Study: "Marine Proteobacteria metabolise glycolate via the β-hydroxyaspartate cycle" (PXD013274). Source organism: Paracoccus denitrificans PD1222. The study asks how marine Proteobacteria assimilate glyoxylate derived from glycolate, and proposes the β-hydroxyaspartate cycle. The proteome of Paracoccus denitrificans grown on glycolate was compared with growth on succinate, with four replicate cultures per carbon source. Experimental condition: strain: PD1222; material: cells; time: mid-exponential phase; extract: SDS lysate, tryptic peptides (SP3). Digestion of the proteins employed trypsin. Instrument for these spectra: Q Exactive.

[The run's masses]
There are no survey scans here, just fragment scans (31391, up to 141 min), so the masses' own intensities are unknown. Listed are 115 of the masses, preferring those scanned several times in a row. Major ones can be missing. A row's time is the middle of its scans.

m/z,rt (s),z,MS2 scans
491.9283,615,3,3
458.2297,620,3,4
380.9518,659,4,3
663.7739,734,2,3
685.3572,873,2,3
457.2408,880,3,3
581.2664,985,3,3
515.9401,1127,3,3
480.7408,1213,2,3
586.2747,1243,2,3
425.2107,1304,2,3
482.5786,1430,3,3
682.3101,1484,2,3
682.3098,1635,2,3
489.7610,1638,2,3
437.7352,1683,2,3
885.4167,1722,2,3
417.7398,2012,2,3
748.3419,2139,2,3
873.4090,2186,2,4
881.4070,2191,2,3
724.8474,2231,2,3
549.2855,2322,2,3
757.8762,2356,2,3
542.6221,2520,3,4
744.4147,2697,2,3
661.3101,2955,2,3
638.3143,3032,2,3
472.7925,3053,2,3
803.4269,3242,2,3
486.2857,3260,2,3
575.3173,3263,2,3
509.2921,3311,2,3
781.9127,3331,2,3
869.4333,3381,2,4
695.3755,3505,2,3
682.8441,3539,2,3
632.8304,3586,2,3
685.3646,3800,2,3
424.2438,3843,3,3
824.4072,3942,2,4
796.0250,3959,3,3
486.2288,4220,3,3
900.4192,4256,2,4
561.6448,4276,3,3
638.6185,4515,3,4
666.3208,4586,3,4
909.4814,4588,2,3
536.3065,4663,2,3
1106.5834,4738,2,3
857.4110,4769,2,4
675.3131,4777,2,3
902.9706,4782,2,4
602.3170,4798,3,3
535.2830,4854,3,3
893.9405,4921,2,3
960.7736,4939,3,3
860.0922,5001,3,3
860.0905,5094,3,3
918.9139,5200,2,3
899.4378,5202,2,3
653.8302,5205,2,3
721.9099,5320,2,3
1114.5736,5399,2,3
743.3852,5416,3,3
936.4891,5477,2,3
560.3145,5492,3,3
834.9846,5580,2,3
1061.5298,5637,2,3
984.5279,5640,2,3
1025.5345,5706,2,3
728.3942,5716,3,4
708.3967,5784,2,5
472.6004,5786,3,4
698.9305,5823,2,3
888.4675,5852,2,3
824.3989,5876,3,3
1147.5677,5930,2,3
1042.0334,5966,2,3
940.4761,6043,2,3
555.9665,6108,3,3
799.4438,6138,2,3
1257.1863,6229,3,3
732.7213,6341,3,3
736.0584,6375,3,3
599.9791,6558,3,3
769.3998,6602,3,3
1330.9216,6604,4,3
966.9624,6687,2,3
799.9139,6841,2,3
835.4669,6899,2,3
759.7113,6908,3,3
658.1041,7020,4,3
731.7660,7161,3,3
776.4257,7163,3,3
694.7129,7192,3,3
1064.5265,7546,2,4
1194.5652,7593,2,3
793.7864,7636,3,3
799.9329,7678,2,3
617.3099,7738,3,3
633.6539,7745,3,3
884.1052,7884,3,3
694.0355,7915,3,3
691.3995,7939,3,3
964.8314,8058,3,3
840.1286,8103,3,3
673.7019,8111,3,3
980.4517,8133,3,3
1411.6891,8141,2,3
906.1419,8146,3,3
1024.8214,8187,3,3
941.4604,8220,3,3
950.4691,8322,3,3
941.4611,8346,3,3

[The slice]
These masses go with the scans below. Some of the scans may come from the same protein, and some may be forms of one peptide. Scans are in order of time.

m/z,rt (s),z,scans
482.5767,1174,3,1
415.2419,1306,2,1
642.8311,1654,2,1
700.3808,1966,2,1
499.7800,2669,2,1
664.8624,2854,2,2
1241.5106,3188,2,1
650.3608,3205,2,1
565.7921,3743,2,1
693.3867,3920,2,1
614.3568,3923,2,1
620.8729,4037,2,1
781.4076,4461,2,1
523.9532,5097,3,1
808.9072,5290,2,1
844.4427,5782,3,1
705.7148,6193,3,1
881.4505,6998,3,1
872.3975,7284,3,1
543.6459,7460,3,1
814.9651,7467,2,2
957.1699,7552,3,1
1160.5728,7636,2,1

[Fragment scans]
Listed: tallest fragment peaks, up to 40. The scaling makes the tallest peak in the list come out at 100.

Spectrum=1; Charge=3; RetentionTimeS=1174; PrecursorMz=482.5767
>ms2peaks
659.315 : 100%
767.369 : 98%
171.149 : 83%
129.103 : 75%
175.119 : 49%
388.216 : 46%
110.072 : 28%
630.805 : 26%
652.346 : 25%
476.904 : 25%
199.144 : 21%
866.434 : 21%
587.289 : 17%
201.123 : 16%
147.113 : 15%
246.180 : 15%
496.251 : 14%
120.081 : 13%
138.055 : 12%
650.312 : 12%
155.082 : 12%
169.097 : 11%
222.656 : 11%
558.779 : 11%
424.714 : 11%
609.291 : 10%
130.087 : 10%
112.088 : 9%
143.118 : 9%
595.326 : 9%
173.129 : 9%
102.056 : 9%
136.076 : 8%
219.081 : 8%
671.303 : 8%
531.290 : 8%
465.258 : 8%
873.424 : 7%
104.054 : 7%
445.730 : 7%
Candidate peptides:
#1 KGSGPEDMAEIRR	secure
Source protein: Polyhydroxyalkonate synthesis repressor, PhaR (Pden_0960, A1B0M7)
Assignments:
102.056,imm(E)
104.054,imm(M)
112.088,imm(R-NH3)
169.097,b2-NH3
175.119,y1
222.656,y3^2
388.216,y6^2
445.730,y7^2
476.904,parent-NH3^3
558.779,y9^2
587.289,y10^2
630.805,y11^2
650.312,y12-H2O^2
659.315,y12^2
671.303,b7
873.424,y7-NH3

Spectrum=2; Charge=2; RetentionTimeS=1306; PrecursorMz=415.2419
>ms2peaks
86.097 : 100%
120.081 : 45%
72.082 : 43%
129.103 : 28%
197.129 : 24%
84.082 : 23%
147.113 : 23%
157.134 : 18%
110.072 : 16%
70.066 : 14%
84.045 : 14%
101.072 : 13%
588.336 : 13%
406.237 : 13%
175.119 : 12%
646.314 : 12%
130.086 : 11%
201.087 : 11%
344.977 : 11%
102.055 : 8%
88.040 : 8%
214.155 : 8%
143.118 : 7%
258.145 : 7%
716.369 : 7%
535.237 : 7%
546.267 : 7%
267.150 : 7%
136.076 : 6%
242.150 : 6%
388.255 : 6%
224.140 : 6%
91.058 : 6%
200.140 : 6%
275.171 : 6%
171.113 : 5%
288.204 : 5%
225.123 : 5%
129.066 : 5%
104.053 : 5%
Candidate peptides:
#1 QLAELQK	secure
Source protein: Polyhydroxyalkonate synthesis repressor, PhaR (Pden_0960, A1B0M7)
Assignments:
84.045,imm(E-H2O)
84.082,imm(K-NH3)
86.097,imm(L/I)
101.072,a1
102.055,imm(E)
129.103,y1-H2O
130.086,y1-NH3
147.113,y1
214.155,a2
224.140,b2-H2O
225.123,b2-NH3
242.150,b2
258.145,y2-NH3
275.171,y2
388.255,y3
406.237,parent-H2O^2
588.336,y5

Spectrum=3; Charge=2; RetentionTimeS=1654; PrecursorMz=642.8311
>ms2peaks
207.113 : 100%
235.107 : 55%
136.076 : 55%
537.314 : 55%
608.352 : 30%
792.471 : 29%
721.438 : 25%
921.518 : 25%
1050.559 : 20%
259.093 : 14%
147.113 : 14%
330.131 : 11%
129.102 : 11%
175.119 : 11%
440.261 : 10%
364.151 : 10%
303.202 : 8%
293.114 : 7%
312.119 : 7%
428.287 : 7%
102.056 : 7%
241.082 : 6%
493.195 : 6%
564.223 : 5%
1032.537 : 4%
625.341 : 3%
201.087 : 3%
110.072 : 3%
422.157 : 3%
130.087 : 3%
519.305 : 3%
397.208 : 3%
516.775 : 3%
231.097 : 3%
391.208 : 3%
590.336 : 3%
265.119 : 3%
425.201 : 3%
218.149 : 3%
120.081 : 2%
Candidate peptides:
#1 AYEEALAPHGVK	secure
Source protein: Glutamate 5-kinase (proB, A1B9C7)
Assignments:
102.056,imm(E)
110.072,imm(H)
129.102,y1-H2O
130.087,y1-NH3
136.076,imm(Y)
147.113,y1
201.087,int EA
207.113,a2
231.097,int EE-CO
235.107,b2
241.082,int EE-H2O
259.093,int EE
265.119,int YE-CO
293.114,int YE
303.202,y3
312.119,int EEA-H2O
330.131,int EEA
364.151,b3
391.208,int PHGV
422.157,int YEE
440.261,y4
493.195,b4
516.775,y10-H2O^2
537.314,y5
564.223,b5
608.352,y6
721.438,y7
792.471,y8
921.518,y9
1032.537,y10-H2O
1050.559,y10

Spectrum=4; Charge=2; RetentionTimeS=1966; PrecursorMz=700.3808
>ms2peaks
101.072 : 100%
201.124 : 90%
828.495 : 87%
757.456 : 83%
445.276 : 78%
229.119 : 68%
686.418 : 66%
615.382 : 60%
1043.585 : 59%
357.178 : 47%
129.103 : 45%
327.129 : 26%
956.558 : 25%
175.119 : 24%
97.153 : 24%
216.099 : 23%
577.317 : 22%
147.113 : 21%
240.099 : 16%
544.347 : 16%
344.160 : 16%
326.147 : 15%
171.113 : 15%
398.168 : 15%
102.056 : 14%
Candidate peptides:
#1 VEQSQAAAAVGQIK	secure
Source protein: Glutamate 5-kinase (proB, A1B9C7)
Assignments:
101.072,imm(Q)
102.056,imm(E)
129.103,y1-H2O
147.113,y1
171.113,int AV
201.124,a2
216.099,int QS
229.119,b2
357.178,b3
445.276,y4
544.347,y5
577.317,y12-H2O^2
615.382,y6
686.418,y7
757.456,y8
828.495,y9
956.558,y10
1043.585,y11

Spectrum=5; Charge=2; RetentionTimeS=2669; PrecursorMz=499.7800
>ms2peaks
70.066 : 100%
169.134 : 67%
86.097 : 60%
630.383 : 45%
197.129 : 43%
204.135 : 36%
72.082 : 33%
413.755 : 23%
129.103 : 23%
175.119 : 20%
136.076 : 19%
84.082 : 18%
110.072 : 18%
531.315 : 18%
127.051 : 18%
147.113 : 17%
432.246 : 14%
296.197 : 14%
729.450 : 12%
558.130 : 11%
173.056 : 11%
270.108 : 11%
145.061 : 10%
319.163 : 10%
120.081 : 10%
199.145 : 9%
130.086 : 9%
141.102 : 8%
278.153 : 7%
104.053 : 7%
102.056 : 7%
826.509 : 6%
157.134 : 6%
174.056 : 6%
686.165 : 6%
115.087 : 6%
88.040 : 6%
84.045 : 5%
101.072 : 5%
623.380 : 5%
Candidate peptides:
#1 GDPVVVLDGK	secure
Source protein: Glutamate 5-kinase (proB, A1B9C7)
Assignments:
70.066,imm(P)
72.082,imm(V)
84.082,imm(K-NH3)
86.097,imm(L/I)
88.040,imm(D)
129.103,y1-H2O
130.086,y1-NH3
145.061,a2
147.113,y1
169.134,int PV-CO
173.056,b2
197.129,int PV
199.145,int VV
204.135,y2
270.108,b3
296.197,int PVV
319.163,y3
413.755,y8^2
432.246,y4
531.315,y5
623.380,int PVVVLD
630.383,y6
729.450,y7
826.509,y8

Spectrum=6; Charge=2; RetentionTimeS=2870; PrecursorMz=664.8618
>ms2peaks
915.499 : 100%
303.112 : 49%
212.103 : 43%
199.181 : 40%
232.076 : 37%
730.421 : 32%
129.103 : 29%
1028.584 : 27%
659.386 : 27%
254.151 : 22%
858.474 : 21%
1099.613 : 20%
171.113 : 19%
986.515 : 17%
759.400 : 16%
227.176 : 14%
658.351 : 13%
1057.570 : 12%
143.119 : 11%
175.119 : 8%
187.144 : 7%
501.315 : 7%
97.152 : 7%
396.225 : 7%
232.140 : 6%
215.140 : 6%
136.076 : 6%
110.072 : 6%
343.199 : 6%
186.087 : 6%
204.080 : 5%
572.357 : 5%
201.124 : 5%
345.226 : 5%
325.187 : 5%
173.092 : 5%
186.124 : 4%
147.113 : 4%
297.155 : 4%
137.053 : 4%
Candidate peptides:
#1 ATVAAGVTPDLTGR	secure
Source protein: Alanine--tRNA ligase (alaS, A1AZL6)
Assignments:
173.092,b2
175.119,y1
232.140,y2
254.151,b3-H2O
325.187,b4-H2O
343.199,b4
396.225,b5-H2O
658.351,y6
759.400,y7
858.474,y8
915.499,y9
986.515,y10
1057.570,y11

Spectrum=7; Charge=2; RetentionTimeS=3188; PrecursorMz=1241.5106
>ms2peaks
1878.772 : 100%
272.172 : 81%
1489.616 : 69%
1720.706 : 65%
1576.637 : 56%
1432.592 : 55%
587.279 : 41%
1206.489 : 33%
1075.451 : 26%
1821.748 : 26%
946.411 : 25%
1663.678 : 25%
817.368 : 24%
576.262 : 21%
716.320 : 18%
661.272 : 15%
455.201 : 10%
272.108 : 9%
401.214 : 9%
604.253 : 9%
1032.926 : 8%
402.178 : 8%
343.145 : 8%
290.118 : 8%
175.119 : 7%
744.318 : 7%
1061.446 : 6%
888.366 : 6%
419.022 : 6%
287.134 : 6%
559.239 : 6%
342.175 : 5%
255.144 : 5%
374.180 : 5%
Candidate peptides:
#1 AMSAGWGTGSSGPEMEETEGEEPR	secure
Source protein: Polyhydroxyalkonate synthesis repressor, PhaR (Pden_0960, A1B0M7)
Assignments:
175.119,y1
255.144,y2-NH3
272.108,b3-H2O
272.172,y2
290.118,b3
343.145,b4-H2O
401.214,y3
402.178,int SAGW
576.262,a6
587.279,y5
604.253,b6
661.272,b7
716.320,y6
744.318,b8-H2O
817.368,y7
888.366,b10-H2O
946.411,y8
1032.926,y19^2
1061.446,y20^2
1075.451,y9
1206.489,y10
1432.592,y12
1489.616,y13
1576.637,y14
1663.678,y15
1720.706,y16
1821.748,y17
1878.772,y18

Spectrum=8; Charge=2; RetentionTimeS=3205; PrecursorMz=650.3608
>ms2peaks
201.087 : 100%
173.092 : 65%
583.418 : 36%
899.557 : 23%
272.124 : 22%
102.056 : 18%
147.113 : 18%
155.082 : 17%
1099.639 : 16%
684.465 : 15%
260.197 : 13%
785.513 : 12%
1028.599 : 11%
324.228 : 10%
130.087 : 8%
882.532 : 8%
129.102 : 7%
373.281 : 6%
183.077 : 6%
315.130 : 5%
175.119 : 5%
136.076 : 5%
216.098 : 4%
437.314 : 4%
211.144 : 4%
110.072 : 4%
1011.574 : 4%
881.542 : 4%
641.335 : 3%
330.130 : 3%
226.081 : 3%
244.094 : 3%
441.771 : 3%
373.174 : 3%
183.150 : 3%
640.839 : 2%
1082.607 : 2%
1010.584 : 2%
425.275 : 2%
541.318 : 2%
Candidate peptides:
#1 AEAENTTPLLIK	secure
Source protein: Polyhydroxyalkonate synthesis repressor, PhaR (Pden_0960, A1B0M7)
Assignments:
102.056,imm(E)
129.102,y1-H2O
130.087,y1-NH3
147.113,y1
173.092,a2
183.077,b2-H2O
183.150,int PL-CO
201.087,b2
211.144,int PL
216.098,int NT
226.081,int EN-H2O
244.094,int EN
260.197,y2
272.124,b3
315.130,int AEN
324.228,int PLL
330.130,int EAE
373.281,y3
425.275,int TPLL
437.314,int PLLI
441.771,y8-NH3^2
541.318,y10-H2O^2
583.418,y5
684.465,y6
785.513,y7
881.542,y8-H2O
882.532,y8-NH3
899.557,y8
1010.584,y9-H2O
1011.574,y9-NH3
1028.599,y9
1082.607,y10-NH3
1099.639,y10

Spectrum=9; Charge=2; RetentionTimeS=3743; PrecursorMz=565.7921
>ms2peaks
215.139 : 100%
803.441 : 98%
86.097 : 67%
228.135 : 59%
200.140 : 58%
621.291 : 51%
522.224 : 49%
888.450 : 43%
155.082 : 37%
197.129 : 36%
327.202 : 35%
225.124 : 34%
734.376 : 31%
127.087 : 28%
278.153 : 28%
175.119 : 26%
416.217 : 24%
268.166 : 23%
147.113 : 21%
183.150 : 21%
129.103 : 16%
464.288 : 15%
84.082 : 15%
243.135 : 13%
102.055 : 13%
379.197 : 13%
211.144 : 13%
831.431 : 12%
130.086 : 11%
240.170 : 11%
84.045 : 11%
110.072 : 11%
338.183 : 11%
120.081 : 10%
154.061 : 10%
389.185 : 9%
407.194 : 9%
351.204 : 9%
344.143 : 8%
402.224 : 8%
Candidate peptides:
#1 ELGPLVDEMK	secure
Source protein: Alanine--tRNA ligase (alaS, A1AZL6)
Assignments:
84.045,imm(E-H2O)
84.082,imm(K-NH3)
86.097,imm(L/I)
102.055,a1
127.087,int GP-CO
129.103,y1-H2O
130.086,y1-NH3
147.113,y1
155.082,int GP
183.150,int PL-CO
211.144,int PL
215.139,a2
225.124,b2-H2O
243.135,b2
268.166,int LGP
278.153,y2
344.143,int VDE
379.197,b4-H2O
389.185,y3-H2O
407.194,y3
416.217,y7^2
522.224,y4
621.291,y5
734.376,y6
831.431,y7
888.450,y8

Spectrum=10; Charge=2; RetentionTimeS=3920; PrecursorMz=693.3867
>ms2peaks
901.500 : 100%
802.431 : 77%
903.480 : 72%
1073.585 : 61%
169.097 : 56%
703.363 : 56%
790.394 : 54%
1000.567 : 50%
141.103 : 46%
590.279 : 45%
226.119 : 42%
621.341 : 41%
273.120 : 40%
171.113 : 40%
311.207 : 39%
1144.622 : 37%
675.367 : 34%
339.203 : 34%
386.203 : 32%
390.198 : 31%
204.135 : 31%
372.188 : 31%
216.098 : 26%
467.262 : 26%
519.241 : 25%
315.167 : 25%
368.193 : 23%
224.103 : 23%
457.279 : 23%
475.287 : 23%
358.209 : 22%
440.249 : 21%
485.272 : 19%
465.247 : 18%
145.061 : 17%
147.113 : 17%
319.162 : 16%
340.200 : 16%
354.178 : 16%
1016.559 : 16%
Candidate peptides:
#1 LGSGAVVVLAEADGK	secure
Source protein: Alanine--tRNA ligase (alaS, A1AZL6)
Assignments:
147.113,y1
171.113,b2
204.135,y2
216.098,int SGA
273.120,int GSGA
315.167,b4
319.162,y3
358.209,a5
368.193,b5-H2O
372.188,y4-H2O
386.203,b5
390.198,y4
457.279,a6
467.262,b6-H2O
485.272,b6
519.241,y5
590.279,y6
703.363,y7
802.431,y8
901.500,y9
1000.567,y10
Looks chimeric with: GSPAGLLDAETNLK (2+, m/z 693.37): b2 145.061, y4 475.287, y6 675.367, y7 790.394, y8 903.480, y9 1016.559, y10 1073.585, y11 1144.622

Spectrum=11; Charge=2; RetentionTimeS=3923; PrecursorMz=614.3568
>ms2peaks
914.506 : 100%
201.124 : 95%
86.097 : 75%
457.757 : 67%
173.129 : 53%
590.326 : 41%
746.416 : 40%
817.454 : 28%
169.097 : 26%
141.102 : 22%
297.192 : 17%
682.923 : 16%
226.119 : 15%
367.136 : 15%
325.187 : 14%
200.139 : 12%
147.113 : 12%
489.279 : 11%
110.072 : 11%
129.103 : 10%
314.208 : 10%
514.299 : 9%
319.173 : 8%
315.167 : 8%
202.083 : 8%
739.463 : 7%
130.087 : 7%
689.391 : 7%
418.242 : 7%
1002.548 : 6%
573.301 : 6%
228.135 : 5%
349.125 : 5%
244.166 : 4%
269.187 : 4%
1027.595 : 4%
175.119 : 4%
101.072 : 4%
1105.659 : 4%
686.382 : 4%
Candidate peptides:
#1 SLLPAGVTAVSGR	secure
Source protein: Glutamate 5-kinase (proB, A1B9C7)
Assignments:
86.097,imm(L/I)
141.102,int PA-CO
169.097,int PA
173.129,a2
175.119,y1
201.124,b2
226.119,int PAG
228.135,int AGV
314.208,b3
315.167,int AVSG
319.173,y3
325.187,int PAGV
418.242,y4
457.757,y10^2
489.279,y5
514.299,y11^2
573.301,y6-NH3
590.326,y6
689.391,y7
746.416,y8
817.454,y9
914.506,y10
1027.595,y11

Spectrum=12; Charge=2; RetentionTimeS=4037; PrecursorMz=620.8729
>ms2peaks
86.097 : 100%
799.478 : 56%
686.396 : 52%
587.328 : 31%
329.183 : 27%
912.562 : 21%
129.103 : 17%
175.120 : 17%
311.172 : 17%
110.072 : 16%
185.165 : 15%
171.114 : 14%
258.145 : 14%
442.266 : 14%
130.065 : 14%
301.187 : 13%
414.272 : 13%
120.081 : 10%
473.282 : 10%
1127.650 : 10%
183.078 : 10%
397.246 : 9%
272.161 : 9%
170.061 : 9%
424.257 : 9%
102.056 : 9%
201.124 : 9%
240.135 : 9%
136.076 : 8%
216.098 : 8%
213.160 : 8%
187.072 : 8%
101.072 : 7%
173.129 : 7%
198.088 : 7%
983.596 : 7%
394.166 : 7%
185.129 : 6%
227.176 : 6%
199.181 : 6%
Candidate peptides:
#1 IGSALLVNGAGLR	secure
Source protein: Glutamate 5-kinase (proB, A1B9C7)
Assignments:
86.097,imm(L/I)
171.114,b2
175.120,y1
185.129,int AL
185.165,int LV-CO
198.088,int GSA-H2O
199.181,int LL-CO
213.160,int LV
216.098,int GSA
227.176,int LL
240.135,b3-H2O
258.145,b3
272.161,int SAL
301.187,a4
311.172,b4-H2O
329.183,b4
414.272,a5
424.257,b5-H2O
442.266,b5
473.282,y5
587.328,y6
686.396,y7
799.478,y8
912.562,y9
983.596,y10
1127.650,y12

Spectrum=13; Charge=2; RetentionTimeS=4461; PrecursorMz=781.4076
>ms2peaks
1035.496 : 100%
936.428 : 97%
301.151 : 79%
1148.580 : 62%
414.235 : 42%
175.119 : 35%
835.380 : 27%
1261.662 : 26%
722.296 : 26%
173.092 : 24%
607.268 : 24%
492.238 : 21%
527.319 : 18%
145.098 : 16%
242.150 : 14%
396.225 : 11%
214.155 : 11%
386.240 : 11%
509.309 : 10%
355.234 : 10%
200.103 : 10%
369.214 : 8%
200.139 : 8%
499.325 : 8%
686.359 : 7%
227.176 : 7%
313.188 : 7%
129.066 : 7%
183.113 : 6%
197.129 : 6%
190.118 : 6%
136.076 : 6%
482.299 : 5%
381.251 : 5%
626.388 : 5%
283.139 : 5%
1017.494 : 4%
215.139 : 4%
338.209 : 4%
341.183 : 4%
Candidate peptides:
#1 TAQLLVTLDDTTDR	secure
Source protein: Glutamate 5-kinase (proB, A1B9C7)
Assignments:
145.098,a2
173.092,b2
175.119,y1
197.129,int TL-H2O
200.103,int AQ
214.155,int QL-CO
215.139,int TL
227.176,int LL
242.150,int QL
283.139,b3-H2O
301.151,b3
313.188,int AQL
355.234,int QLL
386.240,a4
396.225,b4-H2O
414.235,b4
492.238,y4
499.325,a5
509.309,b5-H2O
527.319,b5
607.268,y5
626.388,b6
686.359,y12-H2O^2
722.296,y6
835.380,y7
936.428,y8
1017.494,y9-H2O
1035.496,y9
1148.580,y10
1261.662,y11

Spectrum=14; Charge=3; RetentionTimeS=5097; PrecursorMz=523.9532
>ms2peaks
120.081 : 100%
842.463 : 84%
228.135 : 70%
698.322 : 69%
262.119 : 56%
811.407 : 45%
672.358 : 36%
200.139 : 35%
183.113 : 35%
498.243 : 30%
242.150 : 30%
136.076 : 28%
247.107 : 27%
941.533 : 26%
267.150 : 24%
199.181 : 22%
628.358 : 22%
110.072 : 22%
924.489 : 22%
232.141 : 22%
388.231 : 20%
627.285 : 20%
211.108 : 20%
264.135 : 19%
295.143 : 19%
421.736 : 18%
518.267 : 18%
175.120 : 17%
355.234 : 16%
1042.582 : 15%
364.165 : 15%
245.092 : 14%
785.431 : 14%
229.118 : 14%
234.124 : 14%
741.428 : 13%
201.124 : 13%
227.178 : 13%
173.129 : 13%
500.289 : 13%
Candidate peptides:
#1 QYLLQIIAEHEGR	secure
Source protein: Polyhydroxyalkonate synthesis repressor, PhaR (Pden_0960, A1B0M7)
Assignments:
110.072,imm(H)
136.076,imm(Y)
175.120,y1
232.141,y2
264.135,a2
355.234,int LLQ
498.243,y4
500.289,b4-H2O
627.285,y5
698.322,y6
741.428,b6-H2O
811.407,y7
924.489,y8

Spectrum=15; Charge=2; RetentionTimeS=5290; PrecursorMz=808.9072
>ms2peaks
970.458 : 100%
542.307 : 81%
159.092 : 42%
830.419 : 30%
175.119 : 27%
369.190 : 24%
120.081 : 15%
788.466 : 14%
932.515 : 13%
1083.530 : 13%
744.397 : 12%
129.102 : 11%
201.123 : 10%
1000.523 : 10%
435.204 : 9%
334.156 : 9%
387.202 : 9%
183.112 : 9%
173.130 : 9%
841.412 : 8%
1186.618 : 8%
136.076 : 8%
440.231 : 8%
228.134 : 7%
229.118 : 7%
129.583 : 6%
Candidate peptides:
#1 VTWFLPDTDPQAAR	secure
Source protein: Glutamate 5-kinase (proB, A1B9C7)
Assignments:
120.081,imm(F)
159.092,imm(W)
173.130,a2
175.119,y1
183.112,b2-H2O
201.123,b2
334.156,int WF
369.190,b3-H2O
387.202,b3
435.204,int TWF
542.307,y5
970.458,y9
1083.530,y10

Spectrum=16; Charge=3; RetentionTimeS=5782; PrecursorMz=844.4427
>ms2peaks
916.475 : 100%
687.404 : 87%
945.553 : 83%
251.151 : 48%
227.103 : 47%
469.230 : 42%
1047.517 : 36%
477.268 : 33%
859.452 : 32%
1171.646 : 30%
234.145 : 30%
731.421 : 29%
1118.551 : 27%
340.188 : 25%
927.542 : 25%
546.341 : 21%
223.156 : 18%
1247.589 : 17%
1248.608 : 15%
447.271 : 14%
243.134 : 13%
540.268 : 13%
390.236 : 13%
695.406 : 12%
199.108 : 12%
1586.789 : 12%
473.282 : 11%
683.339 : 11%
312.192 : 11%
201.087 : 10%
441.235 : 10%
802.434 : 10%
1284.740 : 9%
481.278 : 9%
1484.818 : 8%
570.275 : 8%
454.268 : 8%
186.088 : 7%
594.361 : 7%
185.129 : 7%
Candidate peptides:
#1 HLPVVGQITPEIEAMGGDPISGVSK	secure
Source protein: Glutamate 5-kinase (proB, A1B9C7)
Assignments:
186.088,int GQ
199.108,int TP
201.087,int EA
223.156,a2
227.103,int PE
234.145,y2
243.134,int EI
251.151,b2
312.192,int ITP
340.188,int PEI
390.236,y4
441.235,int ITPE
447.271,b4
454.268,int PISGV
469.230,int PEIE
473.282,b9^2
477.268,y5
481.278,int PVVGQ
540.268,int PEIEA
546.341,b5
594.361,int PVVGQI
687.404,y7
731.421,b7
802.434,y8
859.452,y9
916.475,y10
927.542,b9-H2O
945.553,b9
1047.517,y11
1118.551,y12
1171.646,b11
1247.589,y13
1284.740,b12
1484.818,b14
1586.789,y16

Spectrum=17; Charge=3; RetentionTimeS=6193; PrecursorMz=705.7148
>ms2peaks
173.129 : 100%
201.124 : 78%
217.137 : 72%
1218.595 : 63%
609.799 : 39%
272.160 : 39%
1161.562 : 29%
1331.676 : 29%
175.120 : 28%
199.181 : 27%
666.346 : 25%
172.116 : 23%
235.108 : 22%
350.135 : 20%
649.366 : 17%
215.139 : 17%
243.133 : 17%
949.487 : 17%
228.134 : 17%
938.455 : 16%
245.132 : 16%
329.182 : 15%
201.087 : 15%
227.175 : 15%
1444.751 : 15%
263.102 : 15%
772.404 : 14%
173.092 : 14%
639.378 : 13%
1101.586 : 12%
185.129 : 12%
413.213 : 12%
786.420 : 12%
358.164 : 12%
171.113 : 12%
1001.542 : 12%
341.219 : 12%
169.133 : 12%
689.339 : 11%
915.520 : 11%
Candidate peptides:
#1 SLAATGGILLGPDYHFDLVR	probable
Assignments:
171.113,int GI
173.092,int AT
173.129,a2
175.120,y1
185.129,int LA
199.181,int IL-CO
201.124,b2
227.175,int IL
228.134,int GGI
235.108,int FD-CO
263.102,int FD
272.160,b3
329.182,int TGGI
341.219,int GGIL
609.799,y10^2
649.366,y5
666.346,y11^2
786.420,y6
949.487,y7
1161.562,y9
1218.595,y10
1331.676,y11
1444.751,y12

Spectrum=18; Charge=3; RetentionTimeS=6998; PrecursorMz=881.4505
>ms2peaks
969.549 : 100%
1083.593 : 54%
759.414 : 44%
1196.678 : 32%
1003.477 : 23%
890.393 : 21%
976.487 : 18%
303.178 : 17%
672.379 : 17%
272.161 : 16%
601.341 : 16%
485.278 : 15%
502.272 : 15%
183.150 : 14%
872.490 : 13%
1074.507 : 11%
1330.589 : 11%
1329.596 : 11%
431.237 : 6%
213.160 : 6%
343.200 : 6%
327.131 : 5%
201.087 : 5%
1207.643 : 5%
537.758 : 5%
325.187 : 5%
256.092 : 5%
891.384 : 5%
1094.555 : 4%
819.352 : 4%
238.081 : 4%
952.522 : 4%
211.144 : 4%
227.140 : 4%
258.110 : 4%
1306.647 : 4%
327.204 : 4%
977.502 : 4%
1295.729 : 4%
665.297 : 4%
Candidate peptides:
#1 TAVAGGC(cam)AMAIAEGSVLNPLSAVAQGAR	secure
Source protein: Glutamate 5-kinase (proB, A1B9C7)
Assignments:
183.150,int PL-CO
201.087,int AE
211.144,int PL
213.160,int VL
258.110,int AEG
272.161,b3
303.178,y3
325.187,b4-H2O
327.204,int VLN
343.200,b4
431.237,y4
485.278,y10^2
502.272,y5
601.341,y6
672.379,y7
759.414,y8
819.352,b9
872.490,y9
890.393,b10
952.522,y10-NH3
969.549,y10
1003.477,b11
1074.507,b12
1083.593,y11
1196.678,y12
1295.729,y13
1329.596,b15-H2O
1330.589,b15-H2O 13C

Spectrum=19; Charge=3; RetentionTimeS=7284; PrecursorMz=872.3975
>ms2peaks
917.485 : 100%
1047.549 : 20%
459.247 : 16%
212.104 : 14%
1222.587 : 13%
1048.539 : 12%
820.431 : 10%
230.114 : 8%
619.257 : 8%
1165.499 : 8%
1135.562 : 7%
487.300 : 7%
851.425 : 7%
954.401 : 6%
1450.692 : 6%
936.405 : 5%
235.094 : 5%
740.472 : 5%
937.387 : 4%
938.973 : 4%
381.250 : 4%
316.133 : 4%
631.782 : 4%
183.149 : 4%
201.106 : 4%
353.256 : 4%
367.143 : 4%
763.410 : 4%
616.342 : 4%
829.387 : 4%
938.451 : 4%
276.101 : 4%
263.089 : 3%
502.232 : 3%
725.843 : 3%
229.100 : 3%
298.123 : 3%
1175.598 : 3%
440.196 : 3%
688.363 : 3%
Candidate peptides:
#1 MMENLSTFPNPMSSMPGFEALQR	secure
Source protein: Polyhydroxyalkonate synthesis repressor, PhaR (Pden_0960, A1B0M7)
Assignments:
201.106,int PM-CO
212.104,int PN
229.100,int PM
235.094,a2
263.089,b2
298.123,int PMS-H2O
316.133,int PMS
440.196,int PNPM
459.247,y8^2
487.300,y4
502.232,int PGFEA
616.342,y5
619.257,b5
725.843,y13^2
763.410,y6
820.431,y7
917.485,y8
936.405,b8-H2O
937.387,b8-NH3
954.401,b8
1048.539,y9
1135.562,y10
1165.499,b10
1222.587,y11
1450.692,y13
Looks chimeric with: LGPILFVPGANTLM(ox)QPVYVEDVAR (3+, m/z 872.47): b4 381.250, y6 688.363, b7 740.472, y7 851.425, y9 1047.549

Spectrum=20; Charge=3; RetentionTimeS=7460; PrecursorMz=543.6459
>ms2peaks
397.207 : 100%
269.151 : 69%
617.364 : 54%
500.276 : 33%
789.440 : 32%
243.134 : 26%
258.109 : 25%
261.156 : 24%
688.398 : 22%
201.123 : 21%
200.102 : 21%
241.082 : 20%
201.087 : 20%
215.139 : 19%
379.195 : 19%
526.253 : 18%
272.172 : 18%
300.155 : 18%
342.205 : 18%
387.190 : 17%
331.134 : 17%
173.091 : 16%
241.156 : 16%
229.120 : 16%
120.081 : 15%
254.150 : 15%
Candidate peptides:
#1 ISAVELVQTATAALGGK	probable
Source protein: Alanine--tRNA ligase (alaS, A1AZL6)
Assignments:
201.123,b2
254.150,b3-H2O
261.156,y3
300.155,int AVE
342.205,int VEL
387.190,int SAVE
500.276,b5
617.364,y7
688.398,y8
789.440,y9

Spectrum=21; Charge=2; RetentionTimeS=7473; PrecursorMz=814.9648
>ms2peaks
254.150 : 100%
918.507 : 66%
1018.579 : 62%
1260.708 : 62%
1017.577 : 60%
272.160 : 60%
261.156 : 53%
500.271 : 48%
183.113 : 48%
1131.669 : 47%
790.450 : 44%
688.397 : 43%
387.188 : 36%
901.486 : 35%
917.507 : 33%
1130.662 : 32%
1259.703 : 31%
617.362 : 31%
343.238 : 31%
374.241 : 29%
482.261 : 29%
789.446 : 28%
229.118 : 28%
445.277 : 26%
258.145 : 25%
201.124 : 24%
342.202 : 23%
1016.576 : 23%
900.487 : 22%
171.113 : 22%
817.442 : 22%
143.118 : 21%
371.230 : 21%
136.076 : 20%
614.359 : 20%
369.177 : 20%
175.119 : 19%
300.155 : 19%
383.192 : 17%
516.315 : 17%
Same neutral mass as scan 20, in a different charge state and at about the same time. Shared peaks include scan 20's b2, b5, y3, y7, y8 and y9.
Candidate peptides:
#1 ISAVELVQTATAALGGK	secure
Source protein: Alanine--tRNA ligase (alaS, A1AZL6)
Assignments:
143.118,int AV-CO
171.113,int AV
183.113,b2-H2O
201.124,b2
229.118,int VE
254.150,b3-H2O
258.145,int SAV
261.156,y3
272.160,b3
300.155,int AVE
342.202,int VEL
371.230,b4
374.241,y4
387.188,int SAVE
445.277,y5
482.261,b5-H2O
500.271,b5
516.315,y6
617.362,y7
688.397,y8
789.446,y9
900.487,y10-NH3
917.507,y10
1016.576,y11

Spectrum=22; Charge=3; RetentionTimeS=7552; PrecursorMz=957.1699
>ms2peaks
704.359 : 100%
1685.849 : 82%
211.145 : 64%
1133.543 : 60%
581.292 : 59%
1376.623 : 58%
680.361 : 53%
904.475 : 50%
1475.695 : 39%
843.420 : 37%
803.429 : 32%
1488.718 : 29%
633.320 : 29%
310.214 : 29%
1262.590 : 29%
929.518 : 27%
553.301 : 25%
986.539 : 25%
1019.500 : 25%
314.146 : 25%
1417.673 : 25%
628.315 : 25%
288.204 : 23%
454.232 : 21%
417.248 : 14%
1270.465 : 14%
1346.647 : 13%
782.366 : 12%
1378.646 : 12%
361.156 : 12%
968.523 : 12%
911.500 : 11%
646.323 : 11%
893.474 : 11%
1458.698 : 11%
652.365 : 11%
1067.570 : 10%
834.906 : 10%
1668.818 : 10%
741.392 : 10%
Candidate peptides:
#1 ATMQTLLGLGVVPIVNENDTVATDEIR	secure
Source protein: Glutamate 5-kinase (proB, A1B9C7)
Assignments:
211.145,int PI
288.204,y2
310.214,int VPI
361.156,int TMQ
417.248,y3
553.301,int PIVNE
628.315,b6-H2O
633.320,y5
646.323,b6
704.359,y6
741.392,b7-H2O
803.429,y7
834.906,y15-NH3^2
843.420,y15^2
904.475,y8
911.500,b9-H2O
929.518,b9
968.523,b10-H2O
986.539,b10
1019.500,y9
1133.543,y10
1262.590,y11
1376.623,y12
1475.695,y13
1668.818,y15-NH3
1685.849,y15

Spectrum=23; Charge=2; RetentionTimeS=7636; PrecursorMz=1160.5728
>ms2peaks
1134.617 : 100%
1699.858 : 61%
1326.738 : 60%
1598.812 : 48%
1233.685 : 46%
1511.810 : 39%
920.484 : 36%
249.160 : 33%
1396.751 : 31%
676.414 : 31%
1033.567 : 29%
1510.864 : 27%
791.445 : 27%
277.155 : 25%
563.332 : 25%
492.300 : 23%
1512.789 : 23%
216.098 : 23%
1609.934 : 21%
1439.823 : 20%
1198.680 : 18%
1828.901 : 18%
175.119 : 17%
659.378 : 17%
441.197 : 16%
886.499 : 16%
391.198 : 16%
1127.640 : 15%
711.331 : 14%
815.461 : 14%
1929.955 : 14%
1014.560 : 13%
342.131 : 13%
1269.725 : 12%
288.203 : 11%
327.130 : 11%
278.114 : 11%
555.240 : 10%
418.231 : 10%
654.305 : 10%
Candidate peptides:
#1 LYNTETSDYVTLEDIAGFIR	secure
Source protein: Polyhydroxyalkonate synthesis repressor, PhaR (Pden_0960, A1B0M7)
Assignments:
175.119,y1
216.098,int NT
249.160,a2
277.155,b2
278.114,int YN
288.203,y2
391.198,b3
563.332,y5
676.414,y6
791.445,y7
920.484,y8
1033.567,y9
1134.617,y10
1233.685,y11
1396.751,y12
1598.812,y14
1699.858,y15
1828.901,y16
1929.955,y17

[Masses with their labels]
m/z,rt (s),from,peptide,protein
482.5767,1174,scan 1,KGSGPEDMAEIRR,"Polyhydroxyalkonate synthesis repressor, PhaR (A1B0M7)"
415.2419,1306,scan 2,QLAELQK,"Polyhydroxyalkonate synthesis repressor, PhaR (A1B0M7)"
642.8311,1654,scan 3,AYEEALAPHGVK,proB
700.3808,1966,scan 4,VEQSQAAAAVGQIK,proB
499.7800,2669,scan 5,GDPVVVLDGK,proB
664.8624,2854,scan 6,ATVAAGVTPDLTGR,alaS
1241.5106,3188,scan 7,AMSAGWGTGSSGPEMEETEGEEPR,"Polyhydroxyalkonate synthesis repressor, PhaR (A1B0M7)"
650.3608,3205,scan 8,AEAENTTPLLIK,"Polyhydroxyalkonate synthesis repressor, PhaR (A1B0M7)"
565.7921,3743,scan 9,ELGPLVDEMK,alaS
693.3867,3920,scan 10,LGSGAVVVLAEADGK,alaS
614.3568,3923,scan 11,SLLPAGVTAVSGR,proB
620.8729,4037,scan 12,IGSALLVNGAGLR,proB
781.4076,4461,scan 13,TAQLLVTLDDTTDR,proB
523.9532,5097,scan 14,QYLLQIIAEHEGR,"Polyhydroxyalkonate synthesis repressor, PhaR (A1B0M7)"
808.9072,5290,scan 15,VTWFLPDTDPQAAR,proB
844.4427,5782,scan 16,HLPVVGQITPEIEAMGGDPISGVSK,proB
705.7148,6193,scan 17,SLAATGGILLGPDYHFDLVR,-
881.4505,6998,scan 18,TAVAGGC(cam)AMAIAEGSVLNPLSAVAQGAR,proB
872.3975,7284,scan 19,MMENLSTFPNPMSSMPGFEALQR,"Polyhydroxyalkonate synthesis repressor, PhaR (A1B0M7)"
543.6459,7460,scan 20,ISAVELVQTATAALGGK,alaS
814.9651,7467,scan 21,ISAVELVQTATAALGGK,alaS
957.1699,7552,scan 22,ATMQTLLGLGVVPIVNENDTVATDEIR,proB
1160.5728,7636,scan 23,LYNTETSDYVTLEDIAGFIR,"Polyhydroxyalkonate synthesis repressor, PhaR (A1B0M7)"

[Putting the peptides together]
- Scans 1, 2, 7, 8, 14, 19 and 23: 7 peptides of Polyhydroxyalkonate synthesis repressor, PhaR (Pden_0960, A1B0M7). These scans cover residues 2-13, 20-39, 58-70, 113-135, 143-166 and 171-190 of its 195 residues.
- Scans 3, 4, 5, 11, 12, 13, 15, 16, 18 and 22: 10 peptides of Glutamate 5-kinase (proB, A1B9C7). These scans cover residues 18-30, 75-88, 92-117, 125-151, 193-217, 229-270, 298-310 and 314-323 of its 370 residues.
- Scans 6, 9, 10, 20 and 21: 4 peptides of Alanine--tRNA ligase (alaS, A1AZL6). These scans cover residues 794-803 and 806-851 of its 885 residues.